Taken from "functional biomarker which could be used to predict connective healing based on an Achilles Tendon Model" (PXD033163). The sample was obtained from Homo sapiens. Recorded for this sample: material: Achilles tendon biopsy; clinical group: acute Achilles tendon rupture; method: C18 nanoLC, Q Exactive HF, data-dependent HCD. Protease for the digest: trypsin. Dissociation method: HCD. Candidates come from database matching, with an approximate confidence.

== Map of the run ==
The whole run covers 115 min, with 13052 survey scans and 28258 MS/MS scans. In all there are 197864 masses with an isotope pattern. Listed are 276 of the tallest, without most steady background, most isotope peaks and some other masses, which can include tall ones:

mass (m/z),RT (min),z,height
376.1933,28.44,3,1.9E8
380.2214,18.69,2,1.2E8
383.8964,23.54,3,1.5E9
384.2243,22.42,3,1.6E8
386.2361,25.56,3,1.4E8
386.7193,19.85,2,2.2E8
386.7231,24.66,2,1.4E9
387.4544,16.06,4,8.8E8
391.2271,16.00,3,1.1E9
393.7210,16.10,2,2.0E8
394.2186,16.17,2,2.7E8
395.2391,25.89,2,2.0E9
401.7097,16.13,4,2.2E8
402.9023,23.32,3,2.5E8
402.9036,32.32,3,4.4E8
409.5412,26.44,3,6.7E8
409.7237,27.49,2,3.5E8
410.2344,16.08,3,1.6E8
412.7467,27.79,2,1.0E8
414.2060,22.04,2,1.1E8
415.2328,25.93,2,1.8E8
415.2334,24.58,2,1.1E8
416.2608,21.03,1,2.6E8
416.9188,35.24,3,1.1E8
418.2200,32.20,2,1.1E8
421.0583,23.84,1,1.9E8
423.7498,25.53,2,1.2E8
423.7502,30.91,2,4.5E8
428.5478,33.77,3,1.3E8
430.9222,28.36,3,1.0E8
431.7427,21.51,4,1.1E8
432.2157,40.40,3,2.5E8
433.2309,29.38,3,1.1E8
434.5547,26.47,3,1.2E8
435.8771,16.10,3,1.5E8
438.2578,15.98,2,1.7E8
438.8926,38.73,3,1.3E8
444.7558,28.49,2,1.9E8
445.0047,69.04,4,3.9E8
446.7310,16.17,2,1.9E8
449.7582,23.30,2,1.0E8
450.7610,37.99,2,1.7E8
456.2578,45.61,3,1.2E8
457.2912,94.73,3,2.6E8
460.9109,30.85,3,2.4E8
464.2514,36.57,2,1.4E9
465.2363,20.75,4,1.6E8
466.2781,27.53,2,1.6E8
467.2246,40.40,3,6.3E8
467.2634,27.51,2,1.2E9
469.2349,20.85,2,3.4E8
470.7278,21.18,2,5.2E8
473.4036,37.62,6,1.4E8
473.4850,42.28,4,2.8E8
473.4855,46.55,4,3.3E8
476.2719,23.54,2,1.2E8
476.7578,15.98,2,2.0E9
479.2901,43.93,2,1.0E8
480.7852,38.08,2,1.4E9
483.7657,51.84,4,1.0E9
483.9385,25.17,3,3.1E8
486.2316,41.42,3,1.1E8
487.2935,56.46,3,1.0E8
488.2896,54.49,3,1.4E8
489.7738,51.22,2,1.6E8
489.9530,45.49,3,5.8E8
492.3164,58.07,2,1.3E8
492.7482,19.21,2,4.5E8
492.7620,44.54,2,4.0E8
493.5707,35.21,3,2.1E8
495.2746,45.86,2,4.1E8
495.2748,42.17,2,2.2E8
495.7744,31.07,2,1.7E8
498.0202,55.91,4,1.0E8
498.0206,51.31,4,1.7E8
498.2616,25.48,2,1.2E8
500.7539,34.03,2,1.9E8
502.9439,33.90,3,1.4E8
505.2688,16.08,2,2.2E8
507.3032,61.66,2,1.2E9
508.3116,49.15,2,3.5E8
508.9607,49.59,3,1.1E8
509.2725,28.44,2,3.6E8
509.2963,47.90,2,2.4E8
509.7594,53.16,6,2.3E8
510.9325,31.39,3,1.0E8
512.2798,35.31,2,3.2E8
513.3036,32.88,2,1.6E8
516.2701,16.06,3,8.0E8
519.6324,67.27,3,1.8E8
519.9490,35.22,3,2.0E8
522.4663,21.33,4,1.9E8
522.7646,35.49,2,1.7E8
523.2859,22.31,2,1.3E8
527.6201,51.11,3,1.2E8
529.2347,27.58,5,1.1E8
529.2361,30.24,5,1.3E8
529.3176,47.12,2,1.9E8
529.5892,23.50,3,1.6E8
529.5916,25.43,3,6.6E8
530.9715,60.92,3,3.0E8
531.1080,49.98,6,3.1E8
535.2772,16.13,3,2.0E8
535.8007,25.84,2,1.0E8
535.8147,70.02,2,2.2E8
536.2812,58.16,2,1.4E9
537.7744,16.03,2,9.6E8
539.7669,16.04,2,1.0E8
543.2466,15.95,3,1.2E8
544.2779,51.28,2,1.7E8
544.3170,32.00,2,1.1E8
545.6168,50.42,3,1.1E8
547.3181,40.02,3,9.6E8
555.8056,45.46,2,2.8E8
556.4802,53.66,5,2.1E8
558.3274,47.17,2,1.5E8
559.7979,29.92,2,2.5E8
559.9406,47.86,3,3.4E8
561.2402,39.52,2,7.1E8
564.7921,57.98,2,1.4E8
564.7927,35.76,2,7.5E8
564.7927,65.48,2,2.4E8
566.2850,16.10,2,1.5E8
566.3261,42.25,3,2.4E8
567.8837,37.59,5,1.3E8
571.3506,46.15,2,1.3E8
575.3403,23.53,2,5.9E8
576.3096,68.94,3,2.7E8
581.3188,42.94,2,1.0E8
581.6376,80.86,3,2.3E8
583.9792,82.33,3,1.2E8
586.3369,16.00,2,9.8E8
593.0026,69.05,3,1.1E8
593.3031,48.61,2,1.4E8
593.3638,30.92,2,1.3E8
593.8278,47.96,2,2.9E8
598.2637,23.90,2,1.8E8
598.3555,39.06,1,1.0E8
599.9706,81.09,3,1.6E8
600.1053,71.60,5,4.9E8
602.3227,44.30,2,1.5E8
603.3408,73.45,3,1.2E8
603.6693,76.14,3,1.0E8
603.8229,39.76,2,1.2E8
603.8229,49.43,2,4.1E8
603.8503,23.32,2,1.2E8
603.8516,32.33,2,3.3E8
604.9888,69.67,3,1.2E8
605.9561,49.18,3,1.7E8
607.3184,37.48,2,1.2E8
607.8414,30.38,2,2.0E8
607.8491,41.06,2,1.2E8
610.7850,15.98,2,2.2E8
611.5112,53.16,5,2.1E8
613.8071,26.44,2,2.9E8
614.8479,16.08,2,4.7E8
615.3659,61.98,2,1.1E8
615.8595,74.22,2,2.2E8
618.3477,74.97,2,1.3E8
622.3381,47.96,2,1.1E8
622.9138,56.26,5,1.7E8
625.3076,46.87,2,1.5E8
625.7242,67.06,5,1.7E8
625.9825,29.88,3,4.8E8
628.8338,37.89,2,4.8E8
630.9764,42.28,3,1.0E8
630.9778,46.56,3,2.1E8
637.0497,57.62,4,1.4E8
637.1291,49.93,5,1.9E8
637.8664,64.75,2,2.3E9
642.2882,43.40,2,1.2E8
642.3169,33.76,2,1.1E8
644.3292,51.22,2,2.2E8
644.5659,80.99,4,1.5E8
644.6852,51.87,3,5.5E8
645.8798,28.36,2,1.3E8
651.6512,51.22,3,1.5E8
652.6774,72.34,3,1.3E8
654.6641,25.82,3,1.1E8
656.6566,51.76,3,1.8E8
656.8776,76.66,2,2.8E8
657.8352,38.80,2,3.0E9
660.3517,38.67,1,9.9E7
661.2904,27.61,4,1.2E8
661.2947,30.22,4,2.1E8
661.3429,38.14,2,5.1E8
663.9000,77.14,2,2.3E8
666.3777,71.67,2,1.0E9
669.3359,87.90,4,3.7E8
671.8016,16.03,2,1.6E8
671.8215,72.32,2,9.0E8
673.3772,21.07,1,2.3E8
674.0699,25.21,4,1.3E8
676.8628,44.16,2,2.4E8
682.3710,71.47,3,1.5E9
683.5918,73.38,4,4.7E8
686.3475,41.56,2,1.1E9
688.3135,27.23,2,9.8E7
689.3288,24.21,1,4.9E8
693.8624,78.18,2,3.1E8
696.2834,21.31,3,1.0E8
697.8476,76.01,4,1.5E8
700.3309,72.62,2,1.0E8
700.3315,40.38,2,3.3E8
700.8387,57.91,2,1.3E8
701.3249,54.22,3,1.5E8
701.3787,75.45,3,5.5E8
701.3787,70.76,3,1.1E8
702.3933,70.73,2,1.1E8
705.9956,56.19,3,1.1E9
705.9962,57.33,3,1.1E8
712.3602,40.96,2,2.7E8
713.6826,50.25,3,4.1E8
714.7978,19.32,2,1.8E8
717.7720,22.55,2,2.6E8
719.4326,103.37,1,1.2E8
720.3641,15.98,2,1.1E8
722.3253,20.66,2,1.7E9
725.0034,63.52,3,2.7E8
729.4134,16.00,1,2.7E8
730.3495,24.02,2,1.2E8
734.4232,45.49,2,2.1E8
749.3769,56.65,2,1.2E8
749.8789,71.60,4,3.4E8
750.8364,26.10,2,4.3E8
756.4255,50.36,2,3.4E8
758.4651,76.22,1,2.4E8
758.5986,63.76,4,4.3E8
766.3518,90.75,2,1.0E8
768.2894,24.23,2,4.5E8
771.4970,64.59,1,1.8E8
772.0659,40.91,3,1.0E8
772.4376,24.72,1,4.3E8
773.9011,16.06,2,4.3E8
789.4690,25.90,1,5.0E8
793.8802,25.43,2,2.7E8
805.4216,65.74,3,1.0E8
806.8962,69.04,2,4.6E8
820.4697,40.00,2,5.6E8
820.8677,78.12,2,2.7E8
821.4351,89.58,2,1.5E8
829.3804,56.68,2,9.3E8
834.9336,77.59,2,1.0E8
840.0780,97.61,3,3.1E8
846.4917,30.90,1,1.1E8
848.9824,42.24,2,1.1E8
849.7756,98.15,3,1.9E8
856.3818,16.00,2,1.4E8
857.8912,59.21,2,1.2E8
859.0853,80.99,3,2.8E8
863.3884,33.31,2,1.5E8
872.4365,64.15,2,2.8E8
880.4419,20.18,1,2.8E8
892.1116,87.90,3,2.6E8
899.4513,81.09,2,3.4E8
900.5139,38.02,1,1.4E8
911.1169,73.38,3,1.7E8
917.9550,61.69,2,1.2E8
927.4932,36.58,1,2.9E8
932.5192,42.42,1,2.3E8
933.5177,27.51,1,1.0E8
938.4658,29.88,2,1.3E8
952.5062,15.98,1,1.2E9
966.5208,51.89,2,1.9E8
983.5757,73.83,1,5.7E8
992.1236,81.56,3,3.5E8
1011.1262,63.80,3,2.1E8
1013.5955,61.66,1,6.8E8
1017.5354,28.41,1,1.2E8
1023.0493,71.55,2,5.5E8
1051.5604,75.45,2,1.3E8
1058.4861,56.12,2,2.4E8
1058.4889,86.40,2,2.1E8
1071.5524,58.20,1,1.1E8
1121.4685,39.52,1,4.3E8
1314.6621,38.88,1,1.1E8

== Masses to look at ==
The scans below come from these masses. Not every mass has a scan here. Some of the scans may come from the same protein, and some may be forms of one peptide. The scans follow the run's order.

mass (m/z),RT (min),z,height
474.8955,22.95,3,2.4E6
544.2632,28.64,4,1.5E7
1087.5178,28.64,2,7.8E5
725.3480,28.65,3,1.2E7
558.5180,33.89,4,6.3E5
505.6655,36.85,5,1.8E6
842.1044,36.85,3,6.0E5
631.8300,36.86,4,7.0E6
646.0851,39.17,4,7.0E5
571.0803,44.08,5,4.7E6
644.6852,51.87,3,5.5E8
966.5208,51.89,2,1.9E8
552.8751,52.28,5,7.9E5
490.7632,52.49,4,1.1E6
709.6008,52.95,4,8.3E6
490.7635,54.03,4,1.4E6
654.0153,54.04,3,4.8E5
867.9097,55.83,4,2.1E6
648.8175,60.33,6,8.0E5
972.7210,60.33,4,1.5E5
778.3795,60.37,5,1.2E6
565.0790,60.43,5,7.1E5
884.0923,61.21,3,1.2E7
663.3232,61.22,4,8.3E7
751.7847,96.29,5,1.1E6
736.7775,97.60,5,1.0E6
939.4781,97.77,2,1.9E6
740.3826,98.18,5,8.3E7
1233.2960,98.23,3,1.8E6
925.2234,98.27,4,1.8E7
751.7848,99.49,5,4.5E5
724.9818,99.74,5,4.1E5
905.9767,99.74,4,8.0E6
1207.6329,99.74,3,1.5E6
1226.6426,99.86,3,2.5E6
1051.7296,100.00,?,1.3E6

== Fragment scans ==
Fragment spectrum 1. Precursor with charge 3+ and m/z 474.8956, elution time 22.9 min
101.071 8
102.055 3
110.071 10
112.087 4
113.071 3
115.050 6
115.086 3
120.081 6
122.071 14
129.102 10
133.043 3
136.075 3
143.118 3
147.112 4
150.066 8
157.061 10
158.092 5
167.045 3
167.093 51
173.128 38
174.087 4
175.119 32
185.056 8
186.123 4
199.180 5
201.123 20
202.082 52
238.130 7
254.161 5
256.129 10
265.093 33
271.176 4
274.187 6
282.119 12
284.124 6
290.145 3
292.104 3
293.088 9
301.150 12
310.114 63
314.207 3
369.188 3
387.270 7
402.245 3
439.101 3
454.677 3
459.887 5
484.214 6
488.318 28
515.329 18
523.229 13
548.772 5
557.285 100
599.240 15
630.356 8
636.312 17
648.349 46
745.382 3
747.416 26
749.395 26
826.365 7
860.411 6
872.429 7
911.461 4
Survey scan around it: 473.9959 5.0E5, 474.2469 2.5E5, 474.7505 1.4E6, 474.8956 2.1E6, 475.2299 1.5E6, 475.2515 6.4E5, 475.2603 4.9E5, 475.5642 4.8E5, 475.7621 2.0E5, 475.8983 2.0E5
Assignments:
y1 +R 175.119
y3 +NL 402.245
y4 +L 515.329
y5 +D 630.356
y6 +D 745.382
y7 +D 860.411
y9++ +PR 557.285
b2 +H(+57.02)D 310.114
b7++ 454.677
y1-NH3 158.092
y2-NH3 271.176
y9-NH3++ 548.772
b2-H2O 292.104
a1 167.093
a2 282.119
internal-DPR 369.188
internal-DPRD 484.214
internal-PRDDD 599.240
imm. H 110.071
imm. R-NH3 112.087
Top candidate: H(+57.02)DPRDDDLNLR
Match probability: 40%
Lower-ranked matches: (+57.02)-HDPRDDDLNLR, 20%; HD(+57.02)PRDDDLNLR, 15%

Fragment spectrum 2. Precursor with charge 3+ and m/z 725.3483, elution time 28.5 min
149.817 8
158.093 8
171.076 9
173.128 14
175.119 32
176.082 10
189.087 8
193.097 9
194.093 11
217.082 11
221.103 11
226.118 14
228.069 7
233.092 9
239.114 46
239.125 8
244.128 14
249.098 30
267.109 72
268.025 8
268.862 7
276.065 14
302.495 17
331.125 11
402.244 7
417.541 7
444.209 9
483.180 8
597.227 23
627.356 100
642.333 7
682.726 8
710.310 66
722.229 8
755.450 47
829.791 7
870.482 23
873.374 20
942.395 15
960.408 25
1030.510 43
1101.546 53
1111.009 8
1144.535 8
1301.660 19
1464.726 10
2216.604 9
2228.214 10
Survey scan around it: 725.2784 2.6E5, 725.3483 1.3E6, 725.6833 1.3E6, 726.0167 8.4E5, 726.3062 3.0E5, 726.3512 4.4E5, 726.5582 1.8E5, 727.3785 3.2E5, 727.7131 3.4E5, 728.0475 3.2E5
Assignments:
y1 +R 175.119
y3 +QV 402.244
y5 +PQ 627.356
y6 +K 755.450
y7 +D 870.482
y8 +C(+57.02) 1030.510
y9 +A 1101.546
y11 +SI 1301.660
y12 +Y 1464.726
b2 +HE 267.109
b4 +SE 483.180
b5 +N 597.227
b6 +L 710.310
b7 +Y 873.374
b8 +S 960.408
b10 +IA 1144.535
y1-NH3 158.093
y11-H2O++ 642.333
b2-H2O 249.098
b4-H2O++ 233.092
b8-H2O 942.395
a2 239.114
internal-ES-CO 189.087
internal-ES 217.082
internal-PQ 226.118
internal-DK 244.128
internal-C(+57.02)D 276.065
internal-SEN 331.125
internal-SENL 444.209
Top candidate: HESENLYSIAC(+57.02)DKPQQVR
Match probability: 99%
Lower-ranked matches: none close

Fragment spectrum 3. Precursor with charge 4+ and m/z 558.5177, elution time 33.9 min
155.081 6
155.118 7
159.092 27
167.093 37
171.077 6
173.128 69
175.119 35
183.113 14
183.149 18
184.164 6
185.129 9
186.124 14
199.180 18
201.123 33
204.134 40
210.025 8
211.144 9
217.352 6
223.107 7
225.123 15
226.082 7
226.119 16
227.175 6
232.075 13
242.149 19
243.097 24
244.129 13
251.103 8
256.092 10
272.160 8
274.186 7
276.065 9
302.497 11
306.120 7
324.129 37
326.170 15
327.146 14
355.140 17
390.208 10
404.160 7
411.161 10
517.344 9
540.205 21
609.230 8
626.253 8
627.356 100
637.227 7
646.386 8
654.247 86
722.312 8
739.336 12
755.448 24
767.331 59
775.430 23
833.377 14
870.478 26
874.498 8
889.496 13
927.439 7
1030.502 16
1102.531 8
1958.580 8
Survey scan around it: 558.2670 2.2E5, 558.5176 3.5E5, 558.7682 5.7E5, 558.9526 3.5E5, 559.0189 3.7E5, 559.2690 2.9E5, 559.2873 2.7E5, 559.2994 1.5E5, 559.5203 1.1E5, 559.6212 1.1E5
Compared with scan 2, this peptide measures about 57.02 Da heavier. Shared peaks include scan 2's y1, y5, y6, y7 and y8. Shifted by that mass: that scan's b2 to 324.129, b4 to 540.205, b5 to 654.247, b6 to 767.331.
Assignments:
y1 +R 175.119
y2 +V 274.186
y5 +PQQ 627.356
y6 +K 755.448
y7 +D 870.478
y8 +C(+57.02) 1030.502
b2 +(+57.02)-HE 324.129
b3 +S 411.161
b4 +E 540.205
b5 +N 654.247
b6 +L 767.331
b2-H2O 306.120
a1 167.093
a5 626.253
a6 739.336
internal-SI-CO 173.128
internal-SI-H2O 183.113
internal-IA 185.129
internal-SI 201.123
internal-YS-CO 223.107
internal-PQ 226.119
internal-AC(+57.02) 232.075
internal-DK 244.129
internal-YS 251.103
internal-SIA 272.160
internal-C(+57.02)D 276.065
internal-C(+57.02)DK 404.160
Top candidate: (+57.02)-HESENLYSIAC(+57.02)DKPQQVR
Match probability: 60%
Lower-ranked matches: H(+57.02)ESENLYSIAC(+57.02)DKPQQVR, 10%

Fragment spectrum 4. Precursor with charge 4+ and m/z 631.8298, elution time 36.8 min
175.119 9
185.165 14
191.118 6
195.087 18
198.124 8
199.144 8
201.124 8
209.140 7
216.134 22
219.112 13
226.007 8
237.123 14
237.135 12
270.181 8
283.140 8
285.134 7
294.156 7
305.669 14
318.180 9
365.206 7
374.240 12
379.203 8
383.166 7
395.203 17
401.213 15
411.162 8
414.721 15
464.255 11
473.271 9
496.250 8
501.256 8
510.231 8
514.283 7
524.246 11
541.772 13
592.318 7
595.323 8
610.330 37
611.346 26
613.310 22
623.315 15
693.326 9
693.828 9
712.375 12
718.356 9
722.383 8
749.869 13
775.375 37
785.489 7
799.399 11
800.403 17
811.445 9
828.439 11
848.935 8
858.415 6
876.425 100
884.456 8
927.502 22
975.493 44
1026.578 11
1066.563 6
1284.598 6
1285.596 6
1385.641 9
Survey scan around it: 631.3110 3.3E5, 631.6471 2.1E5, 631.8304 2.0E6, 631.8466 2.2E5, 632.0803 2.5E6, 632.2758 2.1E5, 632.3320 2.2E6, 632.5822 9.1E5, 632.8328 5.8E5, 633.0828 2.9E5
Assignments:
y4 374.240
y7 +SPC(+57.02) 718.356
y8 +G 775.375
y9 +T 876.425
y10 +V 975.493
y13 +DGH 1284.598
y14 +T 1385.641
y14++ 693.326
y15++ +I 749.869
y16++ +V 799.399
y17++ +V 848.935
y18++ +A 884.456
b2 +SK 216.134
b5 +GTV 473.271
b6 +H 610.330
b6++ 305.669
b7++ +F 379.203
b8 +A 828.439
b8++ 414.721
b9 +V 927.502
b9++ 464.255
b10 +V 1026.578
y9-H2O 858.415
b2-H2O 198.124
b6-H2O 592.318
internal-FA-CO 191.118
internal-GH 195.087
internal-VV 199.144
internal-TV 201.124
internal-VH-CO 209.140
internal-FA 219.112
internal-VH 237.135
internal-AVV 270.181
internal-HF 285.134
internal-GHV 294.156
internal-FAV 318.180
internal-GTVH 395.203
internal-TDGH 411.162
y14++ iso1 693.828
y13 iso1 1285.596
Top candidate: SKGTVHFAVVITDGHVTGSPC(+57.02)GGIK
Match probability: 99%
Lower-ranked matches: none close

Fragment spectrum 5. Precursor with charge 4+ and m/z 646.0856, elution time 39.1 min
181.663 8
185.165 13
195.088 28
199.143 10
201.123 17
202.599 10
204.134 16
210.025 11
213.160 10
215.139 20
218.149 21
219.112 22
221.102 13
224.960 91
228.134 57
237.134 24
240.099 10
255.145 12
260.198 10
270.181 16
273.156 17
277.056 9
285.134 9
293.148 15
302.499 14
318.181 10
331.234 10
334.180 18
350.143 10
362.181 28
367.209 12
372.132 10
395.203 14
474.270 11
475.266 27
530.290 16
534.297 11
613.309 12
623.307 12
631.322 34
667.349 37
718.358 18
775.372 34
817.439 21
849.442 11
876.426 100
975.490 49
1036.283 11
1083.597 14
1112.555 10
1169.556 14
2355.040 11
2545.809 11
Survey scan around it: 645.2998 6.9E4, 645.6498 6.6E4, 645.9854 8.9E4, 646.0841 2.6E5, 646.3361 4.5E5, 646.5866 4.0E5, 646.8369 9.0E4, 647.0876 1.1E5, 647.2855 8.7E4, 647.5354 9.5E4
Compared with scan 4, the neutral mass is about 57.02 Da heavier. The peaks in common include that scan's y7, y8, y9 and y10. Shifted by that mass, divided by the ion's charge: that scan's b2 to 273.156, b5 to 530.290, b6 to 667.349, b6++ to 334.180, b10 to 1083.597.
Assignments:
y2 +IK 260.198
y6 631.322
y7 +S 718.358
y8 +G 775.372
y9 +T 876.426
y10 +V 975.490
y11 +H 1112.555
y12 +G 1169.556
b2 +(+57.02)-SK 273.156
b5 +GTV 530.290
b6 +H 667.349
b6++ 334.180
b10 1083.597
b2-H2O 255.145
internal-GGI 228.134
internal-AVV 270.181
internal-FAV 318.181
internal-PC(+57.02)GG 372.132
internal-GTVH 395.203
Top candidate: (+57.02)-SKGTVHFAVVITDGHVTGSPC(+57.02)GGIK
Match probability: 75%
Lower-ranked matches: none close

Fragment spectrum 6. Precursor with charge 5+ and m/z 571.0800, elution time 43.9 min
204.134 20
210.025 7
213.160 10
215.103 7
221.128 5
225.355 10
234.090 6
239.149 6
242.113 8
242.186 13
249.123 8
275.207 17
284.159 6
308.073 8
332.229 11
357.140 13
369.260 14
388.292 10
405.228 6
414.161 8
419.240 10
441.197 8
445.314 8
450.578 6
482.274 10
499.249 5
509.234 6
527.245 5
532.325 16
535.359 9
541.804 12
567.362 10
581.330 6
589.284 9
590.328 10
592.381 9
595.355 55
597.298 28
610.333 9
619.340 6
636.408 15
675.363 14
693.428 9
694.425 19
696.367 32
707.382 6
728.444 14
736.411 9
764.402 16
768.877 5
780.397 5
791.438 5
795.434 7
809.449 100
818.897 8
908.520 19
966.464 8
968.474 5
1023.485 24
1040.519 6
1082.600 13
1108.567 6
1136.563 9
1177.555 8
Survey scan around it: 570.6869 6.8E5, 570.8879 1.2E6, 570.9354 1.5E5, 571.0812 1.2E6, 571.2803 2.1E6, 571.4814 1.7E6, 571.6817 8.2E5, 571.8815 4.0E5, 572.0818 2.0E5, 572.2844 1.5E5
Assignments:
y2 +KK 275.207
y3 +L 388.292
y4 +F 535.359
y5 +T 636.408
y13++ 818.897
b2 +LV 213.160
b3 +R 369.260
b5 +PE 595.355
b6 +V 694.425
b7 +D 809.449
b7++ 405.228
b8 +V 908.520
b7-H2O 791.438
a5 567.362
internal-PEVD 441.197
internal-VRPE 482.274
Top candidate: LVRPEVDVM(+15.99)C(+57.02)TAFH(+57.02)DNEETFLKK
Match probability: 35%
Lower-ranked matches: LVRPEVDVM(+15.99)C(+57.02)TAFHDNEE(+57.02)TFLKK, 10%; LVRPEVDVM(+15.99)C(+57.02)TAFHDNE(+57.02)ETFLKK, 10%; LVRPEVDVM(+15.99)C(+57.02)TAFHD(+57.02)NEETFLKK, 10%

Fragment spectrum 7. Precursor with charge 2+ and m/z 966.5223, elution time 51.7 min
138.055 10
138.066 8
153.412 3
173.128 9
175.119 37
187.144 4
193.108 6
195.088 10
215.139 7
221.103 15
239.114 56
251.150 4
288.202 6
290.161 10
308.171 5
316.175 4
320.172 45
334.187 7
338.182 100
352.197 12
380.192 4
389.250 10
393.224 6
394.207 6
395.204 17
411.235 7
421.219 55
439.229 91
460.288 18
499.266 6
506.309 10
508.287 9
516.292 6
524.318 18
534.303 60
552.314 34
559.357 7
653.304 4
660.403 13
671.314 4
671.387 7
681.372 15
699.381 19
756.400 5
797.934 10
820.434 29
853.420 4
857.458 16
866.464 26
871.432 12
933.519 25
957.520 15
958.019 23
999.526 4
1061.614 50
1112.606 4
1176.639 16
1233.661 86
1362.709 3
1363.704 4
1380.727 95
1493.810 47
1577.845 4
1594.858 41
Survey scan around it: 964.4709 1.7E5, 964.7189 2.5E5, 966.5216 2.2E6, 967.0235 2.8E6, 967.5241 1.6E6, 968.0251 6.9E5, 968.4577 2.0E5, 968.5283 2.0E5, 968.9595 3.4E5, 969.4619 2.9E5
Assignments:
y1 +R 175.119
y2 +L 288.202
y3 +T 389.250
y4 +A 460.288
y5 +V 559.357
y6 +T 660.403
y7 +C(+57.02) 820.434
y8 +L 933.519
y9 +K 1061.614
y10 +D 1176.639
y11 +G 1233.661
y12 +F 1380.727
y13 +L 1493.810
y14 +T 1594.858
y14++ 797.934
y15++ +H 866.464
b3 +SLH 338.182
b4 +T 439.229
b5 +L 552.314
b6 +F 699.381
b7 +G 756.400
b8 +D 871.432
b9 +K 999.526
b10 +L 1112.606
y12-H2O 1362.709
y12-NH3 1363.704
y14-NH3 1577.845
y15-H2O++ 857.458
b3-H2O 320.172
b4-H2O 421.219
b5-H2O 534.303
b6-H2O 681.372
b8-H2O 853.420
a2 173.128
a4 411.235
a5 524.318
a6 671.387
precursor-H2O++ 957.520
internal-TL-CO 187.144
internal-TL 215.139
internal-HT-H2O 221.103
internal-HT 239.114
internal-LH 251.150
internal-LHT-H2O 334.187
internal-LHT 352.197
internal-HTLF 499.266
precursor-H2O++ iso1 958.019
Top candidate: SLHTLFGDKLC(+57.02)TVATLR
Match probability: 99%
Lower-ranked matches: none close

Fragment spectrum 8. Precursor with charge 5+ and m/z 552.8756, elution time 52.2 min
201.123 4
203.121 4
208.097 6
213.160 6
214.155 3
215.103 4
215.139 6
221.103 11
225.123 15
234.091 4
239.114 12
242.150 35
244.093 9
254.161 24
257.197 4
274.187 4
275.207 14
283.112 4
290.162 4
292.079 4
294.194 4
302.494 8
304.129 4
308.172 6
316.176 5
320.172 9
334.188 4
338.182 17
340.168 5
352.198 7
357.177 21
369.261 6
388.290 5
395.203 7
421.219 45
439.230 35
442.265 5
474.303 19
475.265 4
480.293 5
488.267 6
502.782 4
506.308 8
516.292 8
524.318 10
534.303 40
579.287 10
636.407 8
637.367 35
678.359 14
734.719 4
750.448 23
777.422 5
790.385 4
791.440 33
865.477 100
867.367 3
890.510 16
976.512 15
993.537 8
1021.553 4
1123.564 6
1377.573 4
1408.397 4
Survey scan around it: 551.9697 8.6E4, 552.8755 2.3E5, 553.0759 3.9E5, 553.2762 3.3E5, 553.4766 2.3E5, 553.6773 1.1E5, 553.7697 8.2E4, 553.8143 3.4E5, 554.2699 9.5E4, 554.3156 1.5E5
Assignments:
y2 +KK 275.207
y3 +L 388.290
y5 +TF 636.407
y9 1123.564
y13++ 790.385
b2 +LV 213.160
b3 +R 369.261
b7 791.440
b8 +V 890.510
b9 +M 1021.553
y2-H2O 257.197
Top candidate: LVRPEVD(-18.01)VMC(+57.02)TAFHDNEETFLKK
Match probability: 20%
Lower-ranked matches: LVRPE(-18.01)VDVMC(+57.02)TAFHDNEETFLKK, 15%

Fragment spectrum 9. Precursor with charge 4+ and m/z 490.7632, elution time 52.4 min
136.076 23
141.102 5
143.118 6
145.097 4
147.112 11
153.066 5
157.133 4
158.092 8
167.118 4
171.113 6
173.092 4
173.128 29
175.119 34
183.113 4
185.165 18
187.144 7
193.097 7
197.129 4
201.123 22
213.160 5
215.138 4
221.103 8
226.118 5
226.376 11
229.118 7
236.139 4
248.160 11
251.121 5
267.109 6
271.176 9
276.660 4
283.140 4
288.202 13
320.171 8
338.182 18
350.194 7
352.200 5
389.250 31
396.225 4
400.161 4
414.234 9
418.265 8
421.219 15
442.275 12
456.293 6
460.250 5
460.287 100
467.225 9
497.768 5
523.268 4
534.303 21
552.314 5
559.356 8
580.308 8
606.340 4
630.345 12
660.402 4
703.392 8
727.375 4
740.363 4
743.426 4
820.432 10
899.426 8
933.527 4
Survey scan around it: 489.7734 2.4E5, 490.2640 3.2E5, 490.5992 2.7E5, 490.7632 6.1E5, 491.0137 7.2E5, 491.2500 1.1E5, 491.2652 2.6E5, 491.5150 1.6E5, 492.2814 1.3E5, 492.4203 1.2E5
Assignments: -
Top candidate: unassigned

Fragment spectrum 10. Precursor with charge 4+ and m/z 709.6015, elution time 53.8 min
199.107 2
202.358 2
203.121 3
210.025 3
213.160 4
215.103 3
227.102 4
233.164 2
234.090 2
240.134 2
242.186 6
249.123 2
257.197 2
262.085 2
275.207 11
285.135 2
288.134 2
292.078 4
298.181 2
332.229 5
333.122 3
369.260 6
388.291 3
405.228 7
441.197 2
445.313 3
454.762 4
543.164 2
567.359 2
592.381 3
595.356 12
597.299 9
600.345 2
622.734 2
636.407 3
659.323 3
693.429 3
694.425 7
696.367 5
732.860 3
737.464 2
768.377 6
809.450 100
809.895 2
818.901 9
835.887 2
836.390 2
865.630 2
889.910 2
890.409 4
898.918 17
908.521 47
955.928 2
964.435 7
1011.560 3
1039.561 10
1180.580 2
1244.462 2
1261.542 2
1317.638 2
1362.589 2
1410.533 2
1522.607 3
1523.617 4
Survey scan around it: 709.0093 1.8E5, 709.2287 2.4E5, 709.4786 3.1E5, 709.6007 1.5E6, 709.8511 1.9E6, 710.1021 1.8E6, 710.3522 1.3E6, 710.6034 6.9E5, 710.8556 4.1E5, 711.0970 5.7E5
Assignments:
y2 +K(+57.02)K 332.229
y3 +L 445.313
y4 +F 592.381
y5 +T 693.429
y9 1180.580
y10 +H 1317.638
y10++ 659.323
y11++ +F 732.860
y12++ +A 768.377
y13++ +T 818.901
y14++ +C(+57.02) 898.918
y15++ +M 964.435
b2 +LV 213.160
b3 +R 369.260
b5 +PE 595.356
b5++ 298.181
b6 +V 694.425
b7 +D 809.450
b7++ 405.228
b8 +V 908.521
b8++ 454.762
b9 +M 1039.561
y13-H2O++ 809.895
y14-H2O++ 889.910
y14-NH3++ 890.409
y15-NH3++ 955.928
a5 567.359
a9 1011.560
internal-PE-CO 199.107
internal-VD 215.103
internal-PE 227.102
internal-C(+57.02)T-CO 234.090
internal-TF 249.123
internal-C(+57.02)T 262.085
internal-FH 285.135
internal-MC(+57.02) 292.078
internal-C(+57.02)TA 333.122
internal-PEVD 441.197
Top candidate: LVRPEVDVMC(+57.02)TAFHDNEETFLK(+57.02)K
Match probability: 45%
Lower-ranked matches: LVRPEVDVMC(+57.02)TAFHDNEE(+57.02)TFLKK, 5%; LVRPEVDVMC(+57.02)TAFHDNE(+57.02)ETFLKK, 5%; LVRPEVDVMC(+57.02)TAFHD(+57.02)NEETFLKK, 5%

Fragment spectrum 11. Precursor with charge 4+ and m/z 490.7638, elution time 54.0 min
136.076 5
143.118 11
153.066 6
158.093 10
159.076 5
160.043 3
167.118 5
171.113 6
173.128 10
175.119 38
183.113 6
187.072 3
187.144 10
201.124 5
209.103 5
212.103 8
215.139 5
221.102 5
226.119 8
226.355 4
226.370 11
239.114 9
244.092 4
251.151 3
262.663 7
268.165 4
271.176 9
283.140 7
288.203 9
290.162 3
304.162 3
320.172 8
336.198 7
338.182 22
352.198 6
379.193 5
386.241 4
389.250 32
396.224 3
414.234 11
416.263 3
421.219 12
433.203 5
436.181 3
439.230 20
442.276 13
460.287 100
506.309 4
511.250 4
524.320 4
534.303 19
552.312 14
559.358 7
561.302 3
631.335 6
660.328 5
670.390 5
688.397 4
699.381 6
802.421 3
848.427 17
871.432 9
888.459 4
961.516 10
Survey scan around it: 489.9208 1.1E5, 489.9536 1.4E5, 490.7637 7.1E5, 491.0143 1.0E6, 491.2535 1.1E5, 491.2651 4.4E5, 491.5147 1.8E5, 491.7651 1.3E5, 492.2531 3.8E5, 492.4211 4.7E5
Against scan 7, the neutral mass is about 28.00 Da heavier. Shared peaks include scan 7's b5, b6, b8, y1, y2, y3, y4 and y5. Moved by the same mass: that scan's y6 to 688.397, y7 to 848.427, y8 to 961.516.
Assignments:
y1 +R 175.119
y2 +L 288.203
y3 +T 389.250
y4 +A 460.287
y5 +V 559.358
y6 +T(+27.99) 688.397
y7 +C(+57.02) 848.427
y8 +L 961.516
y11++ +GDK 631.335
y11+++ 421.219
b2 +SL 201.124
b3 +H 338.182
b4 +T 439.230
b5 +L 552.312
b6 +F 699.381
b8 +GD 871.432
y1-NH3 158.093
y2-NH3 271.176
y4-H2O 442.276
y6-H2O 670.390
b2-H2O 183.113
b3-H2O 320.172
b5-H2O 534.303
a2 173.128
a5 524.320
internal-VA-CO 143.118
internal-VA 171.113
internal-TL-CO 187.144
internal-TL 215.139
internal-HT-H2O 221.102
internal-HT 239.114
internal-LH 251.151
internal-LHT 352.198
internal-GDKL 414.234
Top candidate: SLHTLFGDKLC(+57.02)T(+27.99)VATLR
Match probability: 90%
Lower-ranked matches: none close

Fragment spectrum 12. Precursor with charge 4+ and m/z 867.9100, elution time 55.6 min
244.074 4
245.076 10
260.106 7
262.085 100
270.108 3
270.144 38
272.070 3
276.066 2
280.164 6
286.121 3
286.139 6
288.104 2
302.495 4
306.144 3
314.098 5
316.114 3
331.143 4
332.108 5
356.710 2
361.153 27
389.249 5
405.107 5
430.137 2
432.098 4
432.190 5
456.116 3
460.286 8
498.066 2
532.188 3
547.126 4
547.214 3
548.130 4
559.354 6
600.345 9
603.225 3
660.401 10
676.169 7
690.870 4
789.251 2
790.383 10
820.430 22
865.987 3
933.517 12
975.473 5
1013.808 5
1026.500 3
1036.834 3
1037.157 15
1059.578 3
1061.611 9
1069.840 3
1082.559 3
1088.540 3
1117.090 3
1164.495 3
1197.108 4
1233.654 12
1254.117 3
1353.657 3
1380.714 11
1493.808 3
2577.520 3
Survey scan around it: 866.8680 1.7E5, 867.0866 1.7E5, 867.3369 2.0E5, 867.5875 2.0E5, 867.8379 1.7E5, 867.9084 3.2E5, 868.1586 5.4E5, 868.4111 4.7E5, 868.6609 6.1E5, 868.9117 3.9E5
Assignments:
y3 +TLR 389.249
y4 +A 460.286
y5 +V 559.354
y6 +T 660.401
y7 +C(+57.02) 820.430
y8 +L 933.517
y9 +K 1061.611
y11 +GD 1233.654
y12 +F 1380.714
y12++ 690.870
y13 +L 1493.808
y23++ 1353.657
y27+++ 1036.834
y28+++ +V 1069.840
b2 +TC(+57.02) 262.085
b3 +V 361.153
b4 +A 432.190
b5 +D 547.214
b2-H2O 244.074
internal-DE 245.076
internal-C(+57.02)V 260.106
internal-C(+57.02)D 276.066
internal-VAD 286.139
internal-DES-H2O 314.098
internal-ADE 316.114
internal-C(+57.02)VA 331.143
internal-DES 332.108
Top candidate: TC(+57.02)VADESAENC(+57.02)DKSLH(+57.02)TLFGDKLC(+57.02)TVATLR
Match probability: 35%
Lower-ranked matches: TC(+57.02)VADESAENC(+57.02)DK(+57.02)SLHTLFGDKLC(+57.02)TVATLR, 15%; TC(+57.02)VADESAE(+57.02)NC(+57.02)DKSLHTLFGDKLC(+57.02)TVATLR, 10%; TC(+57.02)VADESAENC(+57.02)D(+57.02)KSLHTLFGDKLC(+57.02)TVATLR, 10%

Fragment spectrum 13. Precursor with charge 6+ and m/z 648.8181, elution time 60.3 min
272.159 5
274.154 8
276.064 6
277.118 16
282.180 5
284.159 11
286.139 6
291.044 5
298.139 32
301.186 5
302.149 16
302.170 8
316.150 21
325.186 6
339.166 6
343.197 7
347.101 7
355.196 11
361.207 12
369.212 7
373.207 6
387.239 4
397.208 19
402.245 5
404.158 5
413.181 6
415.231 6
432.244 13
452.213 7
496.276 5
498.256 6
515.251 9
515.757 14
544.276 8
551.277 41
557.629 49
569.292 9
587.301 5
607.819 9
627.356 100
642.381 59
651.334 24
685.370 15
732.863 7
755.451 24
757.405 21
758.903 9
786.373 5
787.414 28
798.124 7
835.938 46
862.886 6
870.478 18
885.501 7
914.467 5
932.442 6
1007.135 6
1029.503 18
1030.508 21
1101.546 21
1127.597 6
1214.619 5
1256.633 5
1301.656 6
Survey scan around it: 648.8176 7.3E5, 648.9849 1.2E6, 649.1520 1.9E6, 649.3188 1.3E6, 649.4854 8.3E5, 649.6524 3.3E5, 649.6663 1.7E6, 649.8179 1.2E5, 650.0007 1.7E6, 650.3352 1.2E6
Relative to scan 2, the neutral mass is about 1713.84 Da heavier. The peaks in common include scan 2's y3, y5, y6, y8, y9 and y11.
Assignments:
y3 +QVR 402.245
y5 +PQ 627.356
y6 +K 755.451
y8 +C(+57.02)D 1030.508
y8++ 515.757
y9 +A 1101.546
y9++ 551.277
y10 +I 1214.619
y10++ 607.819
y11 +S 1301.656
y11++ 651.334
y12++ +Y 732.863
b3 +DVT 316.150
b6 +VTA 587.301
b8 +IG 757.405
b3-H2O 298.139
b4-H2O 397.208
b5-H2O 498.256
b6-H2O 569.292
internal-VTA 272.159
internal-C(+57.02)D 276.064
internal-TVT-H2O 284.159
internal-IGD 286.139
internal-TVT 302.170
internal-TAIG 343.197
internal-AC(+57.02)D 347.101
internal-TVTA 373.207
internal-C(+57.02)DK 404.158
Top candidate: DVTVTAIGIGDMFHEKHESENLYSIAC(+57.02)DKPQQVR
Match probability: 90%
Lower-ranked matches: none close

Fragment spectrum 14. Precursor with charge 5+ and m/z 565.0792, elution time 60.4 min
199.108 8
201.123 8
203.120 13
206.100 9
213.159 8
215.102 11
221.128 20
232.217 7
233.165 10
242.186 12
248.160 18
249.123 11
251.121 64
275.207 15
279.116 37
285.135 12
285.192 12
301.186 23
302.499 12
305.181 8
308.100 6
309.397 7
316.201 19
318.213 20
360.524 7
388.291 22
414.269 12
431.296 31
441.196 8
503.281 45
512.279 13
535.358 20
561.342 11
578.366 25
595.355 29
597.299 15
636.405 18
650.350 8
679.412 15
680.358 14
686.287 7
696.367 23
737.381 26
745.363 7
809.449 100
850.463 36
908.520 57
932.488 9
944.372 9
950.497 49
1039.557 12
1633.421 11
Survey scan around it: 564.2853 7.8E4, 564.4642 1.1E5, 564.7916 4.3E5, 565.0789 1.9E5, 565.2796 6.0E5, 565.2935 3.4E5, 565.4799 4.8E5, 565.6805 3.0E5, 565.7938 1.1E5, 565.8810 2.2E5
Assignments:
y2 +K(+43.01)K 318.213
y3 +L 431.296
y4 +F 578.366
y5 +T 679.412
b2 +LV 213.159
b5 +RPE 595.355
b7 +VD 809.449
b8 +V 908.520
b9 +M 1039.557
y2-NH3 301.186
y3-NH3 414.269
y4-NH3 561.342
internal-PEVD 441.196
Top candidate: LVRPEVDVMC(+57.02)TAFHDNEETFLK(+43.01)K
Match probability: 35%
Lower-ranked matches: none close

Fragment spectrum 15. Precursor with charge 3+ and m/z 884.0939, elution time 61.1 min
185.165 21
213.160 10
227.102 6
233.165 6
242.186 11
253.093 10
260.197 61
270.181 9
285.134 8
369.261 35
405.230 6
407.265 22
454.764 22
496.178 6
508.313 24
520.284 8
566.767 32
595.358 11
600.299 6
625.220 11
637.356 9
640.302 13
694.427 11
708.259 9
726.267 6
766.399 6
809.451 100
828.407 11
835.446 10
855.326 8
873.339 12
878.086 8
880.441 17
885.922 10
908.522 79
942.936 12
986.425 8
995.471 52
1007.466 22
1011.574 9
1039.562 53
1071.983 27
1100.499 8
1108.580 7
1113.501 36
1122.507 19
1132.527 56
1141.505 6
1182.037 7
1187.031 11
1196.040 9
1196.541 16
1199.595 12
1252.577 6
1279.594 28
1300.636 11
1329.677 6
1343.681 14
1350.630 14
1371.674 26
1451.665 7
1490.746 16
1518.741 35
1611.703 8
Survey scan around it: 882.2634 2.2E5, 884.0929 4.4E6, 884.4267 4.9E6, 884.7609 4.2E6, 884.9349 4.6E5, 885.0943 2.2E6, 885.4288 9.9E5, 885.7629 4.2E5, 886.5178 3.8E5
Assignments:
y2 +LK 260.197
y3 +F 407.265
y4 +T 508.313
y5 +E 637.356
y6 +E 766.399
y7 +N 880.441
y8 +D 995.471
y9 +H 1132.527
y9++ 566.767
y10 +F 1279.594
y10++ 640.302
y11 +A 1350.630
y13 +C(+57.02)T 1611.703
y19++ 1141.505
b2 +LV 213.160
b3 +R 369.261
b5 +PE 595.358
b6 +V 694.427
b7 +D 809.451
b7++ 405.230
b8 +V 908.522
b8++ 454.764
b9 +M 1039.562
b9++ 520.284
b10 +C(+57.02) 1199.595
b10++ 600.299
b11 +T 1300.636
b12 +A 1371.674
b13 +F 1518.741
b14++ +H 828.407
b15++ +D 885.922
b16++ +N 942.936
b17++ +E 1007.466
b18++ +E 1071.983
b19++ +T 1122.507
b20++ +F 1196.040
b21++ +L 1252.577
y2-H2O 242.186
b19-H2O++ 1113.501
b20-H2O++ 1187.031
a2 185.165
a12 1343.681
a13 1490.746
precursor-H2O+++ 878.086
internal-PE 227.102
internal-HD 253.093
internal-FH 285.134
internal-HDNE 496.178
b20++ iso1 1196.541
Top candidate: LVRPEVDVMC(+57.02)TAFHDNEETFLK
Match probability: 99%
Lower-ranked matches: none close

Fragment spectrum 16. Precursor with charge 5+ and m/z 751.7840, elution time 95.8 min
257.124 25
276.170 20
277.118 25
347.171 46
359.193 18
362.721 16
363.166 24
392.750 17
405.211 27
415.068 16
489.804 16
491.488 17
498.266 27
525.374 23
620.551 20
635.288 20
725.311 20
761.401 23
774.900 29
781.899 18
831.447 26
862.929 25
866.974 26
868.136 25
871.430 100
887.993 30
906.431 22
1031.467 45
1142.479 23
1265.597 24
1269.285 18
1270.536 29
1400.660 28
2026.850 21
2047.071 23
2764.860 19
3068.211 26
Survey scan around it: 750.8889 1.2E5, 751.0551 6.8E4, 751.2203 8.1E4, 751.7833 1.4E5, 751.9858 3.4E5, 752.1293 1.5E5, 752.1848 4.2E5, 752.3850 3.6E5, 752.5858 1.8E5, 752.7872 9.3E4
Assignments:
y4 498.266
y7 +PFE 871.430
y8 +C(+57.02) 1031.467
y11 +LQQ 1400.660
b2 +FK 276.170
b10 1265.597
b13++ +ALV 774.900
b14++ +L 831.447
b15++ +I 887.993
y9-NH3 1142.479
y10-NH3 1270.536
y10-H2O++ 635.288
b18-NH3 2047.071
internal-QQ 257.124
internal-FE 277.118
internal-FAQ 347.171
internal-AQY 363.166
internal-QYL 405.211
Top candidate: FKDLGEENFK(+57.02)ALVLIAFAQYLQQC(+57.02)PFEDHVK
Match probability: 15%
Lower-ranked matches: FKDLGE(+57.02)ENFKALVLIAFAQYLQQC(+57.02)PFEDHVK, 5%; FKDLGEE(+57.02)NFKALVLIAFAQYLQQC(+57.02)PFEDHVK, 5%; FKD(+57.02)LGEENFKALVLIAFAQYLQQC(+57.02)PFEDHVK, 5%

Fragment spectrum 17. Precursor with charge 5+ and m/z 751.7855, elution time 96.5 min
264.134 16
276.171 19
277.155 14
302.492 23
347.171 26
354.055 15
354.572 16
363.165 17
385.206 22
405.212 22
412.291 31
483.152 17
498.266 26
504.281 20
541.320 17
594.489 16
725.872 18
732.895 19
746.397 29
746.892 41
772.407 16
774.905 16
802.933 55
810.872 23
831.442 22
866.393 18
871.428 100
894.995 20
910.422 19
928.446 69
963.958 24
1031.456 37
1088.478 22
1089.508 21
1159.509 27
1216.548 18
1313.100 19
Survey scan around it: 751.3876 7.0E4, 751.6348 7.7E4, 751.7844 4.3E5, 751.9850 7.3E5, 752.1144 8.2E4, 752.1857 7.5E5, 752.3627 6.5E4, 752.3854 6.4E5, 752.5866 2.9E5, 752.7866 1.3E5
Assignments:
y4 498.266
y7 +PFE(+57.02) 928.446
y8 +C(+57.02) 1088.478
y9 +Q 1216.548
y12++ +YLQ 810.872
y14++ +AQ 910.422
b2 +FK 276.171
b4 +DL 504.281
b13++ 746.397
b14++ +L 802.933
b16++ +IA 894.995
y13-NH3++ 866.393
internal-FAQ 347.171
internal-AQY 363.165
internal-QYL 405.212
internal-KALV 412.291
b13++ iso1 746.892
Top candidate: FKDLGEENFKALVLIAFAQYLQQC(+57.02)PFE(+57.02)DHVK
Match probability: 20%
Lower-ranked matches: FKDLGEENFKALVLIAFAQYLQQC(+57.02)PFEDH(+57.02)VK, 10%

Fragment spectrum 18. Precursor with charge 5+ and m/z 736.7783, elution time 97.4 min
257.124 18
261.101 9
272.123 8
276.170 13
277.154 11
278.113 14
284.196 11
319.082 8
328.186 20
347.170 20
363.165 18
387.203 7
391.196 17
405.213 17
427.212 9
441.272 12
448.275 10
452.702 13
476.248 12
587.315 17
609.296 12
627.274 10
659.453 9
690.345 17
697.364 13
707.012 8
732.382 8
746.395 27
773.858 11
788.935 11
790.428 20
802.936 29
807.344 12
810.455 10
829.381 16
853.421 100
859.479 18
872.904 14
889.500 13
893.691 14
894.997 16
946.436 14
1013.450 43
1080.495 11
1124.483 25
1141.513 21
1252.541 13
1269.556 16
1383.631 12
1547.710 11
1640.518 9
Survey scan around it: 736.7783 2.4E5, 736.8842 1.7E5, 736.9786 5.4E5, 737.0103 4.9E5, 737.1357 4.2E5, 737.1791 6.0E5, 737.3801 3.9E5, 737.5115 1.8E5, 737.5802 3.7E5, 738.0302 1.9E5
Assignments:
y5 609.296
y7 +PF 853.421
y7++ 427.212
y8 +C(+57.02) 1013.450
y9 +Q 1141.513
y10 +Q 1269.556
y14++ 872.904
y15++ +F 946.436
b2 +FK 276.170
b3 +D 391.196
b6 +LGE 690.345
b9 +ENF 1080.495
b13++ 746.395
b14++ +L 802.936
b15++ +I 859.479
b16++ +A 894.997
y9-NH3 1124.483
y10-NH3 1252.541
internal-QQ 257.124
internal-YL 277.154
internal-ALV 284.196
internal-FAQ 347.170
internal-AQY 363.165
internal-QYL 405.213
internal-AQYL 476.248
Top candidate: FKDLGEENFKALVLIAFAQYLQQC(+57.02)PFED(-18.01)HVK
Match probability: 20%
Lower-ranked matches: FKDLGEENFKALVLIAFAQYLQQC(+57.02)PFE(-18.01)DHVK, 15%

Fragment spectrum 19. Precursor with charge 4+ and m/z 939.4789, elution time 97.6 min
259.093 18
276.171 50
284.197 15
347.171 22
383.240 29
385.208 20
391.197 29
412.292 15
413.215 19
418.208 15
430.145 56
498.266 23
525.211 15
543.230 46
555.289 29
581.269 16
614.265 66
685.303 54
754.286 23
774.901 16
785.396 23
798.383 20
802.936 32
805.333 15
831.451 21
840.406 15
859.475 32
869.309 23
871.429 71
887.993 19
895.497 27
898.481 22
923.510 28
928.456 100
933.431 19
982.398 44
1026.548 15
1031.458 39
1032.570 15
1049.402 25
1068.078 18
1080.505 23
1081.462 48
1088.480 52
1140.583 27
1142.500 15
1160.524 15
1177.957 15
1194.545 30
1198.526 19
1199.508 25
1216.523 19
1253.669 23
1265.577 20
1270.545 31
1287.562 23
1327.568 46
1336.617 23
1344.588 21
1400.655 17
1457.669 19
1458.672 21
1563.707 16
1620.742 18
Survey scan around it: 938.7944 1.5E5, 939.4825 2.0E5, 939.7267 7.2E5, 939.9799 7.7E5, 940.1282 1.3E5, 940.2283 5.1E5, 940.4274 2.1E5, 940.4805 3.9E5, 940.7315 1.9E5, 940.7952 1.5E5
Assignments:
y3 +HVK 383.240
y4 +D 498.266
y7 +PFE 871.429
y8 +C(+57.02) 1031.458
y10 +QQ 1287.562
y11 +L 1400.655
y12 +Y 1563.707
b2 +FK 276.171
b3 +D 391.197
b8 933.431
b9 +F 1080.505
b13++ 774.901
b14++ +L 831.451
b15++ +I 887.993
b16++ +A 923.510
b18++ +FA 1032.570
y9-NH3 1142.500
y10-NH3 1270.545
internal-ALV 284.197
internal-FAQ 347.171
internal-AFAQ 418.208
Top candidate: FKDLGEENFK(+57.02)ALVLIAFAQYLQQC(+57.02)PFEDHVK
Match probability: 20%
Lower-ranked matches: FKDLGEENFKALVLIAFAQYLQQC(+57.02)PFE(+57.02)DHVK, 10%; FKDLGEENFKALVLIAFAQYLQQC(+57.02)PFED(+57.02)HVK, 5%

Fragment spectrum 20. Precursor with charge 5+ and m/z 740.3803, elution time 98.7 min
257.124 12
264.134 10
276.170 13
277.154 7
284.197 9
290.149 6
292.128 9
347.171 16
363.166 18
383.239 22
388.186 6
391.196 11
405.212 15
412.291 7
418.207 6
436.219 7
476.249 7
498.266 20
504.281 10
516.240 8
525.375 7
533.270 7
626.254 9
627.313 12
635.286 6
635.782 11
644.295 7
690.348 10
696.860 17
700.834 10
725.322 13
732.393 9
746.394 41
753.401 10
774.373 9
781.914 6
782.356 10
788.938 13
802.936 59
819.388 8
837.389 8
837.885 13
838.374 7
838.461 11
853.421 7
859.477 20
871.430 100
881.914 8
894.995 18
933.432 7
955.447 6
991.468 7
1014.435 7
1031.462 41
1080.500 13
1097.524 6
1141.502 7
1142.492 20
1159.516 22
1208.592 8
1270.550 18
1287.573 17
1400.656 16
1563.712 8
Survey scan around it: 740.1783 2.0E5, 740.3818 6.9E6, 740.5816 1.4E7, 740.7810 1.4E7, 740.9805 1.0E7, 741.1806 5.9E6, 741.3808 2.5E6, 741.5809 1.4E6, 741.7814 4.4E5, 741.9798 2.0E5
Assignments:
y3 +HVK 383.239
y4 +D 498.266
y5 +E 627.313
y6 +F 774.373
y7 +P 871.430
y7++ 436.219
y8 +C(+57.02) 1031.462
y9 +Q 1159.516
y10 +Q 1287.573
y10++ 644.295
y11 +L 1400.656
y11++ 700.834
y12 +Y 1563.712
y14++ +AQ 881.914
y15++ +F 955.447
b2 +FK 276.170
b3 +D 391.196
b4 +L 504.281
b6 +GE 690.348
b7 +E 819.388
b8 +N 933.432
b9 +F 1080.500
b10 +K 1208.592
b12++ +AL 696.860
b13++ +V 746.394
b14++ +L 802.936
b15++ +I 859.477
b16++ +A 894.995
y7-H2O 853.421
y8-NH3 1014.435
y9-H2O 1141.502
y9-NH3 1142.492
y10-NH3 1270.550
y10-H2O++ 635.286
y10-NH3++ 635.782
y13-H2O++ 837.389
y13-NH3++ 837.885
internal-QQ 257.124
internal-QY-CO 264.134
internal-YL 277.154
internal-ALV 284.197
internal-AFA 290.149
internal-QY 292.128
internal-FAQ 347.171
internal-AQY 363.166
internal-QYL 405.212
internal-KALV 412.291
internal-AFAQ 418.207
internal-AQYL 476.249
internal-QYLQ 533.270
internal-PFEDH 626.254
internal-PFEDHV 725.322
Top candidate: FKDLGEENFKALVLIAFAQYLQQC(+57.02)PFEDHVK
Match probability: 99%
Lower-ranked matches: none close

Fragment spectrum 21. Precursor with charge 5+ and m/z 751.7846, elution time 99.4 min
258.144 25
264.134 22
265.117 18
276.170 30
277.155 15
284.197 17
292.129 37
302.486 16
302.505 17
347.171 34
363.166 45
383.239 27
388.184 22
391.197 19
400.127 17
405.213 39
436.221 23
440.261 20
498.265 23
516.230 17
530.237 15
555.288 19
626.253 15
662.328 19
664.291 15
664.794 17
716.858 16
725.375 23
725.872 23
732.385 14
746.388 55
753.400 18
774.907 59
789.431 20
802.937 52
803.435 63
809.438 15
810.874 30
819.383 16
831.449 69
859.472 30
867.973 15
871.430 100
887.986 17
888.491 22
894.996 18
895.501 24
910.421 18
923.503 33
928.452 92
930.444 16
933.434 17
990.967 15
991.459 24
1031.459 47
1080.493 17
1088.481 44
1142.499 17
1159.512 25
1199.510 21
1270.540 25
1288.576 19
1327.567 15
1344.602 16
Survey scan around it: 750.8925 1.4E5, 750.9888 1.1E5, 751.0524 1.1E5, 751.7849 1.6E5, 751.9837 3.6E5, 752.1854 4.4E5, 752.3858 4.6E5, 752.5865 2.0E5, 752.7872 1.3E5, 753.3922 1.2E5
Assignments:
y3 +HVK 383.239
y4 +D 498.265
y7 +PFE 871.430
y7++ 436.221
y8 +C(+57.02) 1031.459
y8++ 516.230
y9 +Q 1159.512
y16++ 990.967
b2 +FK 276.170
b3 +D 391.197
b7 819.383
b8 +N 933.434
b9 +F 1080.493
b12++ +K(+57.02)AL 725.375
b13++ +V 774.907
b14++ +L 831.449
b15++ +I 887.986
b16++ +A 923.503
y9-NH3 1142.499
y10-NH3 1270.540
b12-NH3++ 716.858
internal-ALV 284.197
internal-FAQ 347.171
internal-AQY 363.166
internal-QYL 405.213
internal-LQQC(+57.02) 530.237
internal-PFEDH 626.253
b12++ iso1 725.872
b15++ iso1 888.491
Top candidate: FKDLGEENFK(+57.02)ALVLIAFAQYLQQC(+57.02)PFEDHVK
Match probability: 40%
Lower-ranked matches: FKDLGEENFKALVLIAFAQYLQQC(+57.02)PFEDH(+57.02)VK, 15%

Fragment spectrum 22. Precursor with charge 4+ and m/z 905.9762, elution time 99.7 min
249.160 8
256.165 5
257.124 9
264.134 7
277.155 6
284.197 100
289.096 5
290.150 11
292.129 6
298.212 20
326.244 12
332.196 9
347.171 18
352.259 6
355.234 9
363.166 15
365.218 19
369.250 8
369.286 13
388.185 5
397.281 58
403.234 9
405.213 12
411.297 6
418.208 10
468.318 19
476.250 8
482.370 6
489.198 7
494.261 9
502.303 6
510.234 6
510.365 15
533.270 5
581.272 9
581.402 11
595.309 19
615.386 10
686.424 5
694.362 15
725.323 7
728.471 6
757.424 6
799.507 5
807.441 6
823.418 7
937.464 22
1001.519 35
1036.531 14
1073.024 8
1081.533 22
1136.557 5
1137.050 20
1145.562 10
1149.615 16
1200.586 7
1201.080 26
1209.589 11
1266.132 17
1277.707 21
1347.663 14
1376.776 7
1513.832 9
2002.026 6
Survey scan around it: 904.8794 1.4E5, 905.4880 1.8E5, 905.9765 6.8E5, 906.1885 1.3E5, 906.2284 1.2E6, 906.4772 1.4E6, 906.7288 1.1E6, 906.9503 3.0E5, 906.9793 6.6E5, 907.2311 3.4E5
Assignments:
y3 +FAK 365.218
y4 +E 494.261
y5 +T 595.309
y7 +EV 823.418
y8 +N 937.464
y9 +V 1036.531
y10 +L 1149.615
y11 +K 1277.707
y12 +V 1376.776
y13 +H 1513.832
y13++ 757.424
y17 2002.026
y17++ 1001.519
y18++ +C(+57.02) 1081.533
y19++ +Q 1145.562
y20++ +Q 1209.589
y21++ +L 1266.132
y22++ +Y 1347.663
b3 +ALV 284.197
b4 +L 397.281
b5 +I 510.365
b6 +A 581.402
b7 +F 728.471
b8 +A 799.507
y4-H2O 476.250
y18-NH3++ 1073.024
y19-H2O++ 1136.557
y19-NH3++ 1137.050
y20-H2O++ 1200.586
y20-NH3++ 1201.080
a4 369.286
a5 482.370
internal-YL-CO 249.160
internal-QQ 257.124
internal-QY-CO 264.134
internal-YL 277.155
internal-QC(+57.02) 289.096
internal-AFA 290.150
internal-QY 292.129
internal-LIA 298.212
internal-LVL 326.244
internal-IAF 332.196
internal-FAQ 347.171
internal-AQY 363.166
internal-IAFA 403.234
internal-QYL 405.213
internal-AFAQ 418.208
internal-PFED 489.198
internal-FAQY 510.234
internal-QYLQ 533.270
internal-PFEDHV 725.323
Top candidate: ALVLIAFAQYLQQC(+57.02)PFEDHVKLVNEVTEFAK
Match probability: 99%
Lower-ranked matches: none close

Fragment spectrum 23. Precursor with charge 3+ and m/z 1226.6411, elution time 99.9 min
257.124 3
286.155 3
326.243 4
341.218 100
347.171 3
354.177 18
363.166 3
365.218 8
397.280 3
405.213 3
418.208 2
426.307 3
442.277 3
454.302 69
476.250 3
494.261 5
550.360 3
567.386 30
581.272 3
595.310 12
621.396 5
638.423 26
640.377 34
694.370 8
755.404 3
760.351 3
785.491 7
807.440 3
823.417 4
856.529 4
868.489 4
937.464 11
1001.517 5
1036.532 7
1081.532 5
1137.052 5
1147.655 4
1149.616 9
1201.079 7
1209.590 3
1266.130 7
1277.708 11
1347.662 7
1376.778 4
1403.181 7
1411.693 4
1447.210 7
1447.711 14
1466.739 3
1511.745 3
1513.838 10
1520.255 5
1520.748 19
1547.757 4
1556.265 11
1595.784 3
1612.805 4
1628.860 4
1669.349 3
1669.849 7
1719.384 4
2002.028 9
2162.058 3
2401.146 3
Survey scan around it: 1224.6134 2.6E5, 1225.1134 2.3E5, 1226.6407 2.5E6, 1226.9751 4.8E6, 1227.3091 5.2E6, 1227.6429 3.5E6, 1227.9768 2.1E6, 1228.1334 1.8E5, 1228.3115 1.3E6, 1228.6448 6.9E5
Relative to scan 22, the neutral mass is about 57.03 Da heavier. Recurring here: scan 22's y12, y13, y17, y17++, y18++, y20++, y21++ and y22++. Shifted by that mass: scan 22's b3 to 341.218, b4 to 454.302, b5 to 567.386, b6 to 638.423, b7 to 785.491.
Assignments:
y3 +FAK 365.218
y4 +E 494.261
y5 +T 595.310
y6 +V 694.370
y7 +E 823.417
y8 +N 937.464
y9 +V 1036.532
y10 +L 1149.616
y11 +K 1277.708
y12 +V 1376.778
y13 +H 1513.838
y14 +D 1628.860
y17 +PFE 2002.028
y17++ 1001.517
y18 +C(+57.02) 2162.058
y18++ 1081.532
y20++ +QQ 1209.590
y21++ +L 1266.130
y22++ +Y 1347.662
y23++ +Q 1411.693
y24++ +A 1447.210
y25++ +F 1520.748
y26++ +A 1556.265
y27++ +I 1612.805
y28++ +L 1669.349
b3 +(+57.02)-ALV 341.218
b4 +L 454.302
b5 +I 567.386
b6 +A 638.423
b7 +F 785.491
b8 +A 856.529
b10 +QY 1147.655
y4-H2O 476.250
y19-NH3++ 1137.052
y20-NH3 2401.146
y20-NH3++ 1201.079
y23-NH3++ 1403.181
y25-H2O++ 1511.745
y26-NH3++ 1547.757
a4 426.307
internal-QQ 257.124
internal-LVL 326.243
internal-FAQ 347.171
internal-AQY 363.166
internal-VLIA 397.280
internal-QYL 405.213
internal-AFAQ 418.208
y24++ iso1 1447.711
y28++ iso1 1669.849
Top candidate: (+57.02)-ALVLIAFAQYLQQC(+57.02)PFEDHVKLVNEVTEFAK
Match probability: 70%
Lower-ranked matches: none close

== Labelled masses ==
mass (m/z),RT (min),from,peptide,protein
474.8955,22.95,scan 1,H(+57.02)DPRDDDLNLR (only a guess),"COL6A2, if the peptide is right"
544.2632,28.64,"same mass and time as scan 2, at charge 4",HESENLYSIAC(+57.02)DKPQQVR,COL6A2
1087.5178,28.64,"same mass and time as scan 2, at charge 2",HESENLYSIAC(+57.02)DKPQQVR,COL6A2
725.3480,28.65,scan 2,HESENLYSIAC(+57.02)DKPQQVR,COL6A2
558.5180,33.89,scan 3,(+57.02)-HESENLYSIAC(+57.02)DKPQQVR (uncertain),"COL6A2, if the peptide is right"
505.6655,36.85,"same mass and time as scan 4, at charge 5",SKGTVHFAVVITDGHVTGSPC(+57.02)GGIK,COL6A2
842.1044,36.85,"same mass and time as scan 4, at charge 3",SKGTVHFAVVITDGHVTGSPC(+57.02)GGIK,COL6A2
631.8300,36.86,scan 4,SKGTVHFAVVITDGHVTGSPC(+57.02)GGIK,COL6A2
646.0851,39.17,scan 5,(+57.02)-SKGTVHFAVVITDGHVTGSPC(+57.02)GGIK (uncertain),"COL6A2, if the peptide is right"
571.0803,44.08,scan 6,LVRPEVDVM(+15.99)C(+57.02)TAFH(+57.02)DNEETFLKK (only a guess),"ALB, if the peptide is right"
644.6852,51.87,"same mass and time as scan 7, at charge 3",SLHTLFGDKLC(+57.02)TVATLR,ALB
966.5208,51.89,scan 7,SLHTLFGDKLC(+57.02)TVATLR,ALB
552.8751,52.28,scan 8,LVRPEVD(-18.01)VMC(+57.02)TAFHDNEETFLKK (only a guess),"ALB, if the peptide is right"
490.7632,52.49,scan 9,unknown,-
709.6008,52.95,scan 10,LVRPEVDVMC(+57.02)TAFHDNEETFLK(+57.02)K (only a guess),"ALB, if the peptide is right"
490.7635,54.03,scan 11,SLHTLFGDKLC(+57.02)T(+27.99)VATLR,ALB
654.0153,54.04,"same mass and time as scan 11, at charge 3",SLHTLFGDKLC(+57.02)T(+27.99)VATLR,ALB
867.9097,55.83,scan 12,TC(+57.02)VADESAENC(+57.02)DKSLH(+57.02)TLFGDKLC(+57.02)TVATLR (only a guess),"ALB, if the peptide is right"
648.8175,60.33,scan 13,DVTVTAIGIGDMFHEKHESENLYSIAC(+57.02)DKPQQVR,COL6A2
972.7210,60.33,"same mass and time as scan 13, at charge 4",DVTVTAIGIGDMFHEKHESENLYSIAC(+57.02)DKPQQVR,COL6A2
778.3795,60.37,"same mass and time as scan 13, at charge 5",DVTVTAIGIGDMFHEKHESENLYSIAC(+57.02)DKPQQVR,COL6A2
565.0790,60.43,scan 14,LVRPEVDVMC(+57.02)TAFHDNEETFLK(+43.01)K (only a guess),"ALB, if the peptide is right"
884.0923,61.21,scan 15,LVRPEVDVMC(+57.02)TAFHDNEETFLK,ALB
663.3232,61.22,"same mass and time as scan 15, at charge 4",LVRPEVDVMC(+57.02)TAFHDNEETFLK,ALB
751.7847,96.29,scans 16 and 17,FKDLGEENFKALVLIAFAQYLQQC(+57.02)PFE(+57.02)DHVK (only a guess),"ALB, if the peptide is right"
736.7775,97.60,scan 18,FKDLGEENFKALVLIAFAQYLQQC(+57.02)PFED(-18.01)HVK (only a guess),"ALB, if the peptide is right"
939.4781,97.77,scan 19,FKDLGEENFK(+57.02)ALVLIAFAQYLQQC(+57.02)PFEDHVK (only a guess),"ALB, if the peptide is right"
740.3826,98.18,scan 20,FKDLGEENFKALVLIAFAQYLQQC(+57.02)PFEDHVK,ALB
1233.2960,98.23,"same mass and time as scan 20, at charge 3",FKDLGEENFKALVLIAFAQYLQQC(+57.02)PFEDHVK,ALB
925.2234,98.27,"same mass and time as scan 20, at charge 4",FKDLGEENFKALVLIAFAQYLQQC(+57.02)PFEDHVK,ALB
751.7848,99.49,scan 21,FKDLGEENFK(+57.02)ALVLIAFAQYLQQC(+57.02)PFEDHVK (only a guess),"ALB, if the peptide is right"
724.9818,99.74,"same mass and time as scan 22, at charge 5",ALVLIAFAQYLQQC(+57.02)PFEDHVKLVNEVTEFAK,ALB
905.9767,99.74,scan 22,ALVLIAFAQYLQQC(+57.02)PFEDHVKLVNEVTEFAK,ALB
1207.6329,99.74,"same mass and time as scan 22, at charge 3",ALVLIAFAQYLQQC(+57.02)PFEDHVKLVNEVTEFAK,ALB
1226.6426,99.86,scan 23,(+57.02)-ALVLIAFAQYLQQC(+57.02)PFEDHVKLVNEVTEFAK (uncertain),"ALB, if the peptide is right"
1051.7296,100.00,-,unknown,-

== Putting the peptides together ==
- Scans 2, 4 and 13: 3 peptides of Collagen alpha-2(VI) chain (COL6A2, P12110). These scans cover residues 150-174 and 751-784 of its 1019 residues. Scans 1, 3 and 5 may belong here too.
- Scans 7, 11, 15, 20 and 22: 4 peptides of Albumin (ALB, P02768). These scans cover residues 35-75, 89-105 and 139-160 of its 609 residues. Scans 6, 8, 10, 12, 14, 16, 17, 18, 19, 21 and 23 may belong here too.